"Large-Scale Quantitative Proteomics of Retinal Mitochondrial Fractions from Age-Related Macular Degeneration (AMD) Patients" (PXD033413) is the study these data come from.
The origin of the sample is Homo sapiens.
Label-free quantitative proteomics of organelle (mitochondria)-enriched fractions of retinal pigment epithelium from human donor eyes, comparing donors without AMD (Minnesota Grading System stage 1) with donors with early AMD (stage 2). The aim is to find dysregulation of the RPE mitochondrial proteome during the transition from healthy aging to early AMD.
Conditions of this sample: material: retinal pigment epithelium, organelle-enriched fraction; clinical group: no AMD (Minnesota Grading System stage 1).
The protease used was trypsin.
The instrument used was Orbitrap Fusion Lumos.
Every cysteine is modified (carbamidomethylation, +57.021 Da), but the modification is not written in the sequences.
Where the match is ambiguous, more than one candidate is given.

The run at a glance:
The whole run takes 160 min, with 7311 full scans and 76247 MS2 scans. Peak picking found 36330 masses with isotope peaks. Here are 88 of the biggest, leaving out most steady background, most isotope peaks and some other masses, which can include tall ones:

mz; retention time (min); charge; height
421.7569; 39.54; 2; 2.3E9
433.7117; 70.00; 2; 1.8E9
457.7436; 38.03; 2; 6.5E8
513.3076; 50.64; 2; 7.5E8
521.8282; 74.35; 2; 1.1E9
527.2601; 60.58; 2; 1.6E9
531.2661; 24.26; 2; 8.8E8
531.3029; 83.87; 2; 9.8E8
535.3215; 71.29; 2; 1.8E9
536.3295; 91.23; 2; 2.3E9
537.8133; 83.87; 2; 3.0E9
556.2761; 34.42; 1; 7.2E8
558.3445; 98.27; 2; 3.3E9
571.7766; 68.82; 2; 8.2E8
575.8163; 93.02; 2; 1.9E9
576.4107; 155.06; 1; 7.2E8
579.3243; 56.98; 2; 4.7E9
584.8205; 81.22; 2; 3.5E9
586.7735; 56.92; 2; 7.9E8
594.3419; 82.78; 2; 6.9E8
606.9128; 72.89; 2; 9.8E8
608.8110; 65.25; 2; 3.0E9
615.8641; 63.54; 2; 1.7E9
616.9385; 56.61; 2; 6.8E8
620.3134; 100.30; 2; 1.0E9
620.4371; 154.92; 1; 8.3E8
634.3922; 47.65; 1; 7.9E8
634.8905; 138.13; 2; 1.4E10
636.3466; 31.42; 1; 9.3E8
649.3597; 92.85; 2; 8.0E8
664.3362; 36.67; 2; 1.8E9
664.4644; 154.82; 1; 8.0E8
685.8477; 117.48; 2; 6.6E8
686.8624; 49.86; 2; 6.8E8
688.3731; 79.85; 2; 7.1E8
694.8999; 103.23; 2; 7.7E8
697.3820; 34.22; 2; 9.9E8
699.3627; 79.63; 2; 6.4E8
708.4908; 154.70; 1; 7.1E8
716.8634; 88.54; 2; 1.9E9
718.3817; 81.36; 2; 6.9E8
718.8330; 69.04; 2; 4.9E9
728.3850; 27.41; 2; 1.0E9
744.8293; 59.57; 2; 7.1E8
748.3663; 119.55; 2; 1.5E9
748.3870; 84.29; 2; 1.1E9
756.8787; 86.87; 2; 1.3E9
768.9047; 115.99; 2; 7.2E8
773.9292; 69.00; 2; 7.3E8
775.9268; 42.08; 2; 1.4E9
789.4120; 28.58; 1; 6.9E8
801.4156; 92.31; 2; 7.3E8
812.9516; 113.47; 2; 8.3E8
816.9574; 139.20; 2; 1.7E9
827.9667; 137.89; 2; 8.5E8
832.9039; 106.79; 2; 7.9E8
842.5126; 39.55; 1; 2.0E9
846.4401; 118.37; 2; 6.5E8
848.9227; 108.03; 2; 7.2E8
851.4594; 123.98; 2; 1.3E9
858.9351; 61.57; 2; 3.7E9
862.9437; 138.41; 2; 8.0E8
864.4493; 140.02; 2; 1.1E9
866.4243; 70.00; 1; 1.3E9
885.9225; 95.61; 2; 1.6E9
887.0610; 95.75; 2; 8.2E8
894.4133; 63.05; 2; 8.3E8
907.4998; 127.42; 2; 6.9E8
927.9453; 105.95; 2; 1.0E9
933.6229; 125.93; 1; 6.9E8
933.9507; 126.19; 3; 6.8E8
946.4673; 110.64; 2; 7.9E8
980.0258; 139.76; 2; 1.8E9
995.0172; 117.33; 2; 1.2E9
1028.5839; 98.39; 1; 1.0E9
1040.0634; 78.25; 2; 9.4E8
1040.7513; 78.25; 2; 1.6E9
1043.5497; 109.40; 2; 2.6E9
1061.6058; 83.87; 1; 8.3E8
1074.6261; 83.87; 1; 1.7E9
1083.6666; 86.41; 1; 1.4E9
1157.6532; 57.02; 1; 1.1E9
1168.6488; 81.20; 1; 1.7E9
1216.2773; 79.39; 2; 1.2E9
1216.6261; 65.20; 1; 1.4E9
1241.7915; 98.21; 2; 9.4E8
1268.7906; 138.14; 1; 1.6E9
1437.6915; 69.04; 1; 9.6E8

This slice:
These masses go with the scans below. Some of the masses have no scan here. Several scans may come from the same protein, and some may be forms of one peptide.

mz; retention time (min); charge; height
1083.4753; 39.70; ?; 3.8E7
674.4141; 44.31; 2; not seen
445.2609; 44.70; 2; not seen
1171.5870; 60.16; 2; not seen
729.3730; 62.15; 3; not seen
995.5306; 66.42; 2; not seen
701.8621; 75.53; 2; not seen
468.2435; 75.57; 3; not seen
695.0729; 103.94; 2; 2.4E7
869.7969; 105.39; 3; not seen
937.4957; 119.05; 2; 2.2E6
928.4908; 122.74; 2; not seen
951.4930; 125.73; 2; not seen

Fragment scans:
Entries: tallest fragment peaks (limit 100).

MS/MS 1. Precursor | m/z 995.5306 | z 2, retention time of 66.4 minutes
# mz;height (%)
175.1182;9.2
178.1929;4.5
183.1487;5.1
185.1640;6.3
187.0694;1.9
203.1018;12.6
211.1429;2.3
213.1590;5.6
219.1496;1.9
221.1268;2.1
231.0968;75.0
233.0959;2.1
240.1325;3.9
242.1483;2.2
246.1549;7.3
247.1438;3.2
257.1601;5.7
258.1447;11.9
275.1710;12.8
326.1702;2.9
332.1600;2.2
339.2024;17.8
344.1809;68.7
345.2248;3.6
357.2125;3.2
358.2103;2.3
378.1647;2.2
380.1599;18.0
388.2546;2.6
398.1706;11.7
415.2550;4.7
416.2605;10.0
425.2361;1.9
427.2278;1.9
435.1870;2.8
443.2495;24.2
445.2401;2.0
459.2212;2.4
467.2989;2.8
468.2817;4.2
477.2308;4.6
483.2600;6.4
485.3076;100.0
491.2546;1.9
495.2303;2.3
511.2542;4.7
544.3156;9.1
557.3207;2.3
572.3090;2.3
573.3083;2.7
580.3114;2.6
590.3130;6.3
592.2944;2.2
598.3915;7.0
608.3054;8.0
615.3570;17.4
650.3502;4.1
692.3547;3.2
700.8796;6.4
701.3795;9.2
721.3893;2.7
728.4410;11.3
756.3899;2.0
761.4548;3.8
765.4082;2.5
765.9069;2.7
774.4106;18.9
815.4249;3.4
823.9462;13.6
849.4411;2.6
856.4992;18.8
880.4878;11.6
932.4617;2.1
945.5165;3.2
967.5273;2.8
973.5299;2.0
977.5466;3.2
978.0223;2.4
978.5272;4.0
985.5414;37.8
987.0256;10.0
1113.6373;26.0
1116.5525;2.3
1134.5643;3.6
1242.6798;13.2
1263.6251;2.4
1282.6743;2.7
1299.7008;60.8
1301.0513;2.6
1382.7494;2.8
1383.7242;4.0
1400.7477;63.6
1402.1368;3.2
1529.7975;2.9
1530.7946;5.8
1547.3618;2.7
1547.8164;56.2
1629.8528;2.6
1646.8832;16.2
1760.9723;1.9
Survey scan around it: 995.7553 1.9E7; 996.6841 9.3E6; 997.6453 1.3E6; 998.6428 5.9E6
Fragment matches:
175.12 → y1
185.16 → IV-CO internal
187.07 → GE internal
203.10 → a2
213.16 → IV internal
219.15 → VF-CO internal
231.10 → b2
240.13 → EK-H2O internal
242.15 → QL internal
246.15 → y2
247.14 → VF internal
258.14 → EK internal
326.17 → b3-H2O
344.18 → b3
345.22 → y3
415.26 → a4
416.26 → y4
425.24 → b4-H2O
435.19 → FTGE internal
443.25 → b4
544.32 → y5
557.32 → y10 2+
572.31 → b5-H2O
590.31 → b5
615.36 → y6
650.35 → y12 2+
700.88 → y13 2+
701.38 → y13 2+ M+1
728.44 → y7
765.41 → y14-H2O 2+
765.91 → y14-H2O 2+ M+1
774.41 → y14 2+
815.42 → y15-NH3 2+
823.95 → y15 2+
856.50 → y8
880.49 → y16 2+
967.53 → y9-H2O
985.54 → y9
987.03 → prec-NH3 2+
1113.64 → y10
1116.55 → b10-H2O
1134.56 → b10
1242.68 → y11
1282.67 → y12-NH3
1299.70 → y12
1382.75 → y13-H2O
1383.72 → y13-NH3
1400.75 → y13
1529.80 → y14-H2O
1530.79 → y14-NH3
1547.82 → y14
1629.85 → y15-NH3
1646.88 → y15
Peptide: TEIVFTGEKEQLAQAVAR [99%]
Protein: Vigilin (HDLBP, Q00341)

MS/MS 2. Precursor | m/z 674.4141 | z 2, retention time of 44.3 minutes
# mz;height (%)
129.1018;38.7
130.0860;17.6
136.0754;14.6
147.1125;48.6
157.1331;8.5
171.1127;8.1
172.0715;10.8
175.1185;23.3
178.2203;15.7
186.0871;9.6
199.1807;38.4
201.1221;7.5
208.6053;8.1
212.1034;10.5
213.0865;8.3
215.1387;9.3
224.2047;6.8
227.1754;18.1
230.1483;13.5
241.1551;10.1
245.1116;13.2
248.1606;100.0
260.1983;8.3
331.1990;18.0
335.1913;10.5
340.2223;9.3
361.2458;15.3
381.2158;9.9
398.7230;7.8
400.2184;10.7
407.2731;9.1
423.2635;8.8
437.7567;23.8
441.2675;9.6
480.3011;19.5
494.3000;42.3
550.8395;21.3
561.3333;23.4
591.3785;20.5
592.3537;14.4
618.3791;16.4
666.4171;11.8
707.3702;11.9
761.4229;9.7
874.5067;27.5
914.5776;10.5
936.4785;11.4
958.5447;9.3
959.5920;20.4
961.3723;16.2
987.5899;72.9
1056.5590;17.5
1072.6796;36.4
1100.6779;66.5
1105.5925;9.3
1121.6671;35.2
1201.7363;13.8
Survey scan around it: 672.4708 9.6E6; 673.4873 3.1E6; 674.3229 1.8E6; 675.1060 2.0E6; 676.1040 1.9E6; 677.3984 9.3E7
Fragment matches:
129.10 → y1-H2O
130.09 → y1-NH3
147.11 → y1
199.18 → a2
215.14 → IT internal
227.18 → b2
230.15 → y2-H2O
248.16 → y2
361.25 → y3
437.76 → b7 2+
494.30 → b8 2+
550.84 → b9 2+
561.33 → y9 2+
591.38 → b5
592.35 → b10-H2O 2+
874.51 → b7
959.59 → a8
987.59 → b8
1072.68 → a9
1100.68 → b9
1121.67 → y9
1201.74 → b10
Peptide: LLAHRPWLITK [99%]
Protein: Sestrin-3 (SESN3, P58005) (or a close relative)

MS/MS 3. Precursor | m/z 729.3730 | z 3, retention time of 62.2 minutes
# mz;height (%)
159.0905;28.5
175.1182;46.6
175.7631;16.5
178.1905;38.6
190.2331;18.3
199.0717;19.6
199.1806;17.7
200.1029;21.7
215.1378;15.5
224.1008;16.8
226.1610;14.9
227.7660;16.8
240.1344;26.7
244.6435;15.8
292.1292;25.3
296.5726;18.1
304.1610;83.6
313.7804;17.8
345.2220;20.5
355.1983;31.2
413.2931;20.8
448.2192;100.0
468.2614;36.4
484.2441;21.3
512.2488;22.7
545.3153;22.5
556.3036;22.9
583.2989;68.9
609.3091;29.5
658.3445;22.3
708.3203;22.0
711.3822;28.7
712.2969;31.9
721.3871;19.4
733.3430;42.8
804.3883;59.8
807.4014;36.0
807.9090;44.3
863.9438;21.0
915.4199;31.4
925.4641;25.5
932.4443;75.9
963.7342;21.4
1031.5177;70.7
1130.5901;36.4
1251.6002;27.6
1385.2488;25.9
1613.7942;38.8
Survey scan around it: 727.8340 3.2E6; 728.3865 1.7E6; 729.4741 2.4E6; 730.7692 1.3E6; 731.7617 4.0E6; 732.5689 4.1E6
Fragment matches:
175.12 → y1
224.10 → b3-H2O
304.16 → y2
355.20 → PEK internal
733.34 → y6
804.39 → y7
807.40 → y14 2+
807.91 → y14 2+ M+1
863.94 → y15 2+
915.42 → y8-NH3
932.44 → y8
1031.52 → y9
1130.59 → y10
1613.79 → y14
Peptide: GPSAFIPEKEVVQANTVDER [90%]
Protein: Sestrin-3 (SESN3, P58005)

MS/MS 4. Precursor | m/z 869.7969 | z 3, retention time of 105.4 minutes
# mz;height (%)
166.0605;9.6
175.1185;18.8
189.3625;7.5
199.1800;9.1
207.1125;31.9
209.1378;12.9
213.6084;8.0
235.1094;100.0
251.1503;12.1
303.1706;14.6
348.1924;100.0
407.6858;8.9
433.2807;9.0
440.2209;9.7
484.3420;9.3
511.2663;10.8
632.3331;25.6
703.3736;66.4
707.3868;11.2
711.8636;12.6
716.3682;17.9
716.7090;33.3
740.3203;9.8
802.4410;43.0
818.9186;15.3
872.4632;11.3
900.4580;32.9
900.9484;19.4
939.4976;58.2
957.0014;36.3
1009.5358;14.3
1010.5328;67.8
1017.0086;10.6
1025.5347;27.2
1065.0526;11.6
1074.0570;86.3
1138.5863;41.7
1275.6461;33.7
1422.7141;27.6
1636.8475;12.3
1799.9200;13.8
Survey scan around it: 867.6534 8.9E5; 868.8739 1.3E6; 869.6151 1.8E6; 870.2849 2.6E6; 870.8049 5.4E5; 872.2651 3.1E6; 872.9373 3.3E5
Fragment matches:
175.12 → y1
207.11 → a2
235.11 → b2
251.15 → HL internal
348.19 → b3
511.27 → PHLY internal
632.33 → y6
703.37 → y7
711.86 → y13 2+
802.44 → y8
818.92 → y15 2+
900.46 → y16 2+
939.50 → y9
957.00 → y17 2+
1010.53 → y10
1017.01 → y18-NH3 2+
1025.53 → y18 2+
1065.05 → y19-H2O 2+
1074.06 → y19 2+
1138.59 → y11
1275.65 → y12
1422.71 → y13
1636.85 → y15
1799.92 → y16
Peptide: YALLPHLYTLFHQAHVAGETVAR [99%]
Protein: Lysosomal alpha-glucosidase (GAA, P10253)

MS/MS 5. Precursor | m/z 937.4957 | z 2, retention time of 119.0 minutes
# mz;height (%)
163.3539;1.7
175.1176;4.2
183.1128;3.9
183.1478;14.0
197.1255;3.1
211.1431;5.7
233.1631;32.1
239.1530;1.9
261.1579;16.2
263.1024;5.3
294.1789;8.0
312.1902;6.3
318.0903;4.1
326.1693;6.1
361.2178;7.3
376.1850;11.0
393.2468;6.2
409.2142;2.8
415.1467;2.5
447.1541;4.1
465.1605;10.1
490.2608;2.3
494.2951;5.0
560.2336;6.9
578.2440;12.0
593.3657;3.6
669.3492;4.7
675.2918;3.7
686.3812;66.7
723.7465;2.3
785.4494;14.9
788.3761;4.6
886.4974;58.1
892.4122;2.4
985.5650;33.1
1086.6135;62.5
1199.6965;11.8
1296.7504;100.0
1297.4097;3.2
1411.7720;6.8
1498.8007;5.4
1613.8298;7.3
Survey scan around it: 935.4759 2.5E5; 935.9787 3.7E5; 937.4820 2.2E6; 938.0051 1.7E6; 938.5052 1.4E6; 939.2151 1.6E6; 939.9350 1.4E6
Fragment matches:
175.12 → y1
183.15 → PI-CO internal
211.14 → PI internal
233.16 → a2
261.16 → b2
263.10 → FD internal
294.18 → PIT-H2O internal
312.19 → PIT internal
318.09 → DSD internal
326.17 → DPI internal
361.22 → y3
376.19 → b3
415.15 → DSDP internal
465.16 → FDSD internal
490.26 → y4
560.23 → b5-H2O
578.24 → b5
669.35 → y6-NH3
675.29 → b6
686.38 → y6
785.45 → y7
788.38 → b7
886.50 → y8
985.57 → y9
1086.61 → y10
1199.70 → y11
1296.75 → y12
1411.77 → y13
1498.80 → y14
1613.83 → y15
Peptide: LFDSDPITVTVPVEVSR [99%]
Protein: Clusterin (CLU, P10909)

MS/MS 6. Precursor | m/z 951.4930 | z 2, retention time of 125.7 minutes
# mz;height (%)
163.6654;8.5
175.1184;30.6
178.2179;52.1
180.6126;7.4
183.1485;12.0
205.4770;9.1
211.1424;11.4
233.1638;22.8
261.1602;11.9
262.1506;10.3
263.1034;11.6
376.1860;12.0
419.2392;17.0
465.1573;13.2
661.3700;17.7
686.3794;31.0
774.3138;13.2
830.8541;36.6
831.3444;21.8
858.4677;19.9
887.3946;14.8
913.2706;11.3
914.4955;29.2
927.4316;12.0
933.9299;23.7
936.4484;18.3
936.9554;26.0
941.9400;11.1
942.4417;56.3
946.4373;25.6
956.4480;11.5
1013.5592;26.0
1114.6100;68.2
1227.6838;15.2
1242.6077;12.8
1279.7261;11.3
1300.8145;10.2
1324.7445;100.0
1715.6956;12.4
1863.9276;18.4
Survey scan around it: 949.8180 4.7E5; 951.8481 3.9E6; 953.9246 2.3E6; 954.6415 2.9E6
Relative to scan 5, the neutral mass is about 27.99 Da heavier. The peaks in common include scan 5's b2, b3, y1 and y6. Moved by the same mass: that scan's y8 to 914.50, y9 to 1013.56, y10 to 1114.61, y11 to 1227.68, y12 to 1324.74.
Fragment matches:
175.12 → y1
183.15 → PI-CO internal
211.14 → PI internal
233.16 → a2
261.16 → b2
262.15 → y2
263.10 → FD internal
376.19 → b3
465.16 → FDSD internal
686.38 → y6
914.50 → y8
1013.56 → y9
1114.61 → y10
1227.68 → y11
1324.74 → y12
Peptide: LFDSDPITVT[Formyl]VPVEVSR [85%]; alternatively something unlisted [15%]
Protein: Clusterin (CLU, P10909)

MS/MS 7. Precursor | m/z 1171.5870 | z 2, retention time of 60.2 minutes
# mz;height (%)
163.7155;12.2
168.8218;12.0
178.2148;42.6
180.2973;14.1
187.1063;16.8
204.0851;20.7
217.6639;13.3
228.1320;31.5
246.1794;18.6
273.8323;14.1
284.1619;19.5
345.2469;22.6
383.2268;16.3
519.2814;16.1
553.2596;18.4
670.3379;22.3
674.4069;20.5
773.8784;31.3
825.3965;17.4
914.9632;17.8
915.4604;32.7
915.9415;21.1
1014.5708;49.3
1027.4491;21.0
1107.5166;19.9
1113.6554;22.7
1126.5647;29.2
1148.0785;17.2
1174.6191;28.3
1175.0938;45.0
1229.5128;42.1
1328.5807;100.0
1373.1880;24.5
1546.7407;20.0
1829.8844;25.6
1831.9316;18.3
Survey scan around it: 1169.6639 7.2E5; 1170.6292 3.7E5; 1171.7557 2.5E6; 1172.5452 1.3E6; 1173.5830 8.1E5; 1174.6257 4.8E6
Fragment matches:
246.18 → y2
284.16 → b3-H2O
345.25 → y3
383.23 → b4-H2O
674.41 → y6
825.40 → b8
1014.57 → y10
1027.45 → b10
1113.66 → y11
1229.51 → b12
1328.58 → b13
Peptide: VTTVAS[Formyl]HTSDSDVPSGVTEVVVK [25%]; alternatively VTTVASHT[Formyl]SDSDVPSGVTEVVVK [10%]; alternatively something unlisted [65%]
The doubt is over which residue is modified.
Protein: Clusterin (CLU, P10909), if the peptide is right

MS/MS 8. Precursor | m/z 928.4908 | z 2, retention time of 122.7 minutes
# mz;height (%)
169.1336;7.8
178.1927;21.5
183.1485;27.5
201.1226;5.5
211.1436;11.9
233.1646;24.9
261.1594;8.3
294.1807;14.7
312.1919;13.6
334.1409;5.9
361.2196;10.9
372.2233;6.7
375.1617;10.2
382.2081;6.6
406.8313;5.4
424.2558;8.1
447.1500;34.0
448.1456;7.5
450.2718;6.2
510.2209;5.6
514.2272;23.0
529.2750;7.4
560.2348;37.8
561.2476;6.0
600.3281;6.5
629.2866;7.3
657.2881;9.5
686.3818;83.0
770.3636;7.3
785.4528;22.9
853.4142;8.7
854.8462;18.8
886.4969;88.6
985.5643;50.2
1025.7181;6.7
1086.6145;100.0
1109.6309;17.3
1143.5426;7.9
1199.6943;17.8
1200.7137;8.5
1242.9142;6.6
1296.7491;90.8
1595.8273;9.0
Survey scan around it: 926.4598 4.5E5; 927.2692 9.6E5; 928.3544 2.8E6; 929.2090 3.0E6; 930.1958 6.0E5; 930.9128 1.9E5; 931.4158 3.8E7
Fragment matches:
183.15 → PI-CO internal
201.12 → TV internal
211.14 → PI internal
233.16 → a2
261.16 → b2
294.18 → PIT-H2O internal
312.19 → PIT internal
361.22 → y3
447.15 → FDSD[Dehydrated] internal
560.23 → b5
657.29 → b6
686.38 → y6
770.36 → b7
785.45 → y7
853.41 → b8-H2O
886.50 → y8
985.56 → y9
1086.61 → y10
1199.69 → y11
1296.75 → y12
1595.83 → y15
Peptide: LFDSD[Dehydrated]PITVTVPVEVSR [45%]; alternatively LFD[Dehydrated]SDPITVTVPVEVSR [35%]; alternatively LFDS[Dehydrated]DPITVTVPVEVSR [10%]
The doubt is over which residue is modified.
Protein: Clusterin (CLU, P10909)

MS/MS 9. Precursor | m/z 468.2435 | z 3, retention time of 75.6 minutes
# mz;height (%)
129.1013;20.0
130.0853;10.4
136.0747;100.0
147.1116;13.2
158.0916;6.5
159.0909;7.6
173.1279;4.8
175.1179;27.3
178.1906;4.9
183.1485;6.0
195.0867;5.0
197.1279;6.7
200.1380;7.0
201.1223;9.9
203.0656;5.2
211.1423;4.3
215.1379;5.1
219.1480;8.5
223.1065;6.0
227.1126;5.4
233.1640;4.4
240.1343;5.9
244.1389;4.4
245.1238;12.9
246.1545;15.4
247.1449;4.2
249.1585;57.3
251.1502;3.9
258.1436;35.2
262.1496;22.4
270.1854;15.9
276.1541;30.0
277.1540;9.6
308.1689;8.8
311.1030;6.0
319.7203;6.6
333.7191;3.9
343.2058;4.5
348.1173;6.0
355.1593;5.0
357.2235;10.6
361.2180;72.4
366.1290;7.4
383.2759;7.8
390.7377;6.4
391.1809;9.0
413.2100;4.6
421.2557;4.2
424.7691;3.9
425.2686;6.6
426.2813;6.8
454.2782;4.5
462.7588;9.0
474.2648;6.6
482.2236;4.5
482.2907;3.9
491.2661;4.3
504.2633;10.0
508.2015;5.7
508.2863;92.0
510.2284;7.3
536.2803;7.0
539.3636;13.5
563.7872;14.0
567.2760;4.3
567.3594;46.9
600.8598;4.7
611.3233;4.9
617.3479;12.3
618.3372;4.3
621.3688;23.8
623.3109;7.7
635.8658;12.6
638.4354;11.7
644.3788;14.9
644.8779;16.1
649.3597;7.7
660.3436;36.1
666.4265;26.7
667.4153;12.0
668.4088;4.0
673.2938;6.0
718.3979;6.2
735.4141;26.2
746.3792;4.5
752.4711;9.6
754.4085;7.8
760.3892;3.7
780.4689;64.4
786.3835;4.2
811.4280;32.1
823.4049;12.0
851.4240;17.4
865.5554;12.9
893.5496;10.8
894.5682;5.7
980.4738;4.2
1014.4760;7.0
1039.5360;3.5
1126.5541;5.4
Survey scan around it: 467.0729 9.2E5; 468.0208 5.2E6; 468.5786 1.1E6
Fragment matches:
129.10 → y1-H2O
130.09 → y1-NH3
136.07 → imm(Y)
147.11 → y1
249.16 → a2
258.14 → y2-H2O
276.15 → y2
277.15 → b2
308.17 → IGH internal
348.12 → YSD-H2O internal
366.13 → YSD internal
391.18 → y3
421.26 → IGHL internal
462.76 → y8 2+
504.26 → y4
563.79 → y10 2+
617.35 → y5
754.41 → y6
811.43 → y7
1039.54 → y9
Peptide: LYSDIGHLLDEK [99%]
Protein: Sestrin-3 (SESN3, P58005)

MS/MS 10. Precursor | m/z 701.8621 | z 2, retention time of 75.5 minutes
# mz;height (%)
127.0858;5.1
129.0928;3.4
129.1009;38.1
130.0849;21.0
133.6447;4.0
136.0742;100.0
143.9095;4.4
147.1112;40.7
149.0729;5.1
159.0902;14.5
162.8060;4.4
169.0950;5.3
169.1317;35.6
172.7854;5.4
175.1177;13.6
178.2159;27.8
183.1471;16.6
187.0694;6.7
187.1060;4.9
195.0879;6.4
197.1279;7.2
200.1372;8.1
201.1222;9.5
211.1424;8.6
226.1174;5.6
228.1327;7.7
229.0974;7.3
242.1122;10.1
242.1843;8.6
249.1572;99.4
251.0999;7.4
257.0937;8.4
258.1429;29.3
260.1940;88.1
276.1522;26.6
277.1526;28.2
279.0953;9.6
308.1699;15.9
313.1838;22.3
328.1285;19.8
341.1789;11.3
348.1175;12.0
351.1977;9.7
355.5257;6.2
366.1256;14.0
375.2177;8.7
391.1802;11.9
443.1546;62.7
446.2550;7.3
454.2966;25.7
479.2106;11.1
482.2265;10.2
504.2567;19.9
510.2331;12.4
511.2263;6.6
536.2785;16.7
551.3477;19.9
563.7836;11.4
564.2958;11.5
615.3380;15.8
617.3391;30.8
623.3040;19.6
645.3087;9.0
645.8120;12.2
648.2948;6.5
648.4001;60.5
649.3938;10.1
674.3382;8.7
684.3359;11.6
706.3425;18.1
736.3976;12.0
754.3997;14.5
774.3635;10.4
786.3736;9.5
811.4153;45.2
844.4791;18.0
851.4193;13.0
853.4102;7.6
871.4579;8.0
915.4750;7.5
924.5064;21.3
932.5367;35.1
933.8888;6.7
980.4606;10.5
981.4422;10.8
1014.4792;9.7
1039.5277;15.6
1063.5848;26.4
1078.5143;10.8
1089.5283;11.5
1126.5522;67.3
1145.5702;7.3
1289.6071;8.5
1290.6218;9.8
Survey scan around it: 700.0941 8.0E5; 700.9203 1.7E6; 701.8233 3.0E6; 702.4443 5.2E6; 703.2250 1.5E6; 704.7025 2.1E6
The same neutral mass as scan 9, at another charge and at about the same time. Recurring here: scan 9's y2, y3, y4, y5, y6, y7, y9 and y10 2+.
Fragment matches:
129.10 → y1-H2O
130.08 → y1-NH3
136.07 → imm(Y)
147.11 → y1
249.16 → a2
258.14 → y2-H2O
276.15 → y2
277.15 → b2
308.17 → IGH internal
348.12 → YSD-H2O internal
366.13 → YSD internal
391.18 → y3
479.21 → b4
504.26 → y4
563.78 → y10 2+
564.30 → b10 2+
617.34 → y5
645.31 → y11 2+
645.81 → y11 2+ M+1
736.40 → y6-H2O
754.40 → y6
786.37 → b7
811.42 → y7
924.51 → y8
1039.53 → y9
1126.55 → y10
1289.61 → y11
Peptide: LYSDIGHLLDEK [99%]
Protein: Sestrin-3 (SESN3, P58005)

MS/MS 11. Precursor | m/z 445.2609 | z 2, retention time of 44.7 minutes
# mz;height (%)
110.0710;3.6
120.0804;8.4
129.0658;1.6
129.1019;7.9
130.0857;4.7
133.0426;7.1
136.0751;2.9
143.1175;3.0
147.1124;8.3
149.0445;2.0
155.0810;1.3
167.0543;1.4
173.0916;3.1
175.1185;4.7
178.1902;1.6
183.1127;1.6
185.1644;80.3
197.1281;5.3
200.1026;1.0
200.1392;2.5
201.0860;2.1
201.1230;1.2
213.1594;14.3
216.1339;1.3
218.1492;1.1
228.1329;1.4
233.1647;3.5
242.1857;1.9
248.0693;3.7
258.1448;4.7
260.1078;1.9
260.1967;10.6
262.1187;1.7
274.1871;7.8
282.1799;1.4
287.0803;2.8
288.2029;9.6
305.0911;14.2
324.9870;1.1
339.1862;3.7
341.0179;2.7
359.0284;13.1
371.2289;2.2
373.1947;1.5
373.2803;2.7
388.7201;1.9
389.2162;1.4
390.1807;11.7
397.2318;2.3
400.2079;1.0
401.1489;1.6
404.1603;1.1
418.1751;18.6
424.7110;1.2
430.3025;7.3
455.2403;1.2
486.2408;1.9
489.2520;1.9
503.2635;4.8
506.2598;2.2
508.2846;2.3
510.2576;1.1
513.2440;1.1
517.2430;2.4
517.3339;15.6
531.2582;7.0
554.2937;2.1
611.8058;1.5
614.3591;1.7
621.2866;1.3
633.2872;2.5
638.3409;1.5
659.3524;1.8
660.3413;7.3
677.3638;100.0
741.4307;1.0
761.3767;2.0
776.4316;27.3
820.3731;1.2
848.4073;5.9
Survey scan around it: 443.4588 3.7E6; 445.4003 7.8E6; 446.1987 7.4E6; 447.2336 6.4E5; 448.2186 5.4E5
Fragment matches:
129.10 → y1-H2O
130.09 → y1-NH3
133.04 → imm(C(cam))
147.11 → y1
185.16 → a2
213.16 → b2
242.19 → y2-H2O
248.07 → CS internal
258.14 → SGL internal
260.11 → VC internal
260.20 → y2
287.08 → CSG-H2O internal
305.09 → CSG internal
339.19 → y6 2+
371.23 → SGLL internal
373.28 → y3
388.72 → y7 2+
404.16 → VCSG internal
418.18 → CSGL internal
430.30 → y4
489.25 → a5
517.24 → b5
517.33 → y5
659.35 → y6-H2O
660.34 → y6-NH3
677.36 → y6
776.43 → y7
Peptide: LVCSGLLK [99%]
Protein: Prenylcysteine oxidase 1-like (PCYOX1L, Q8NBM8)

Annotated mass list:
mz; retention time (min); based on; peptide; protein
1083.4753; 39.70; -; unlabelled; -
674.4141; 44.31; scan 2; LLAHRPWLITK; SESN3 (or a close relative)
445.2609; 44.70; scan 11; LVCSGLLK; PCYOX1L
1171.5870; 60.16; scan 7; VTTVAS[Formyl]HTSDSDVPSGVTEVVVK (only a guess); CLU, if the peptide is right
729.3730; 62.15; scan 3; GPSAFIPEKEVVQANTVDER; SESN3
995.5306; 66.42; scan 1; TEIVFTGEKEQLAQAVAR; HDLBP
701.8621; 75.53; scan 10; LYSDIGHLLDEK; SESN3
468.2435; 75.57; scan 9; LYSDIGHLLDEK; SESN3
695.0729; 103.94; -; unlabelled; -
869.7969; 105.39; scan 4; YALLPHLYTLFHQAHVAGETVAR; GAA
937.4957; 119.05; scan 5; LFDSDPITVTVPVEVSR; CLU
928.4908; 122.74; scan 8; LFDSD[Dehydrated]PITVTVPVEVSR (site uncertain); CLU
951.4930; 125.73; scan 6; LFDSDPITVT[Formyl]VPVEVSR; CLU

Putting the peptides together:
- Scans 2, 3, 9 and 10: 3 peptides of Sestrin-3 (SESN3, P58005). These scans cover residues 39-58, 161-171 and 367-378 of its 492 residues. 1 of the peptides could also come from a close relative.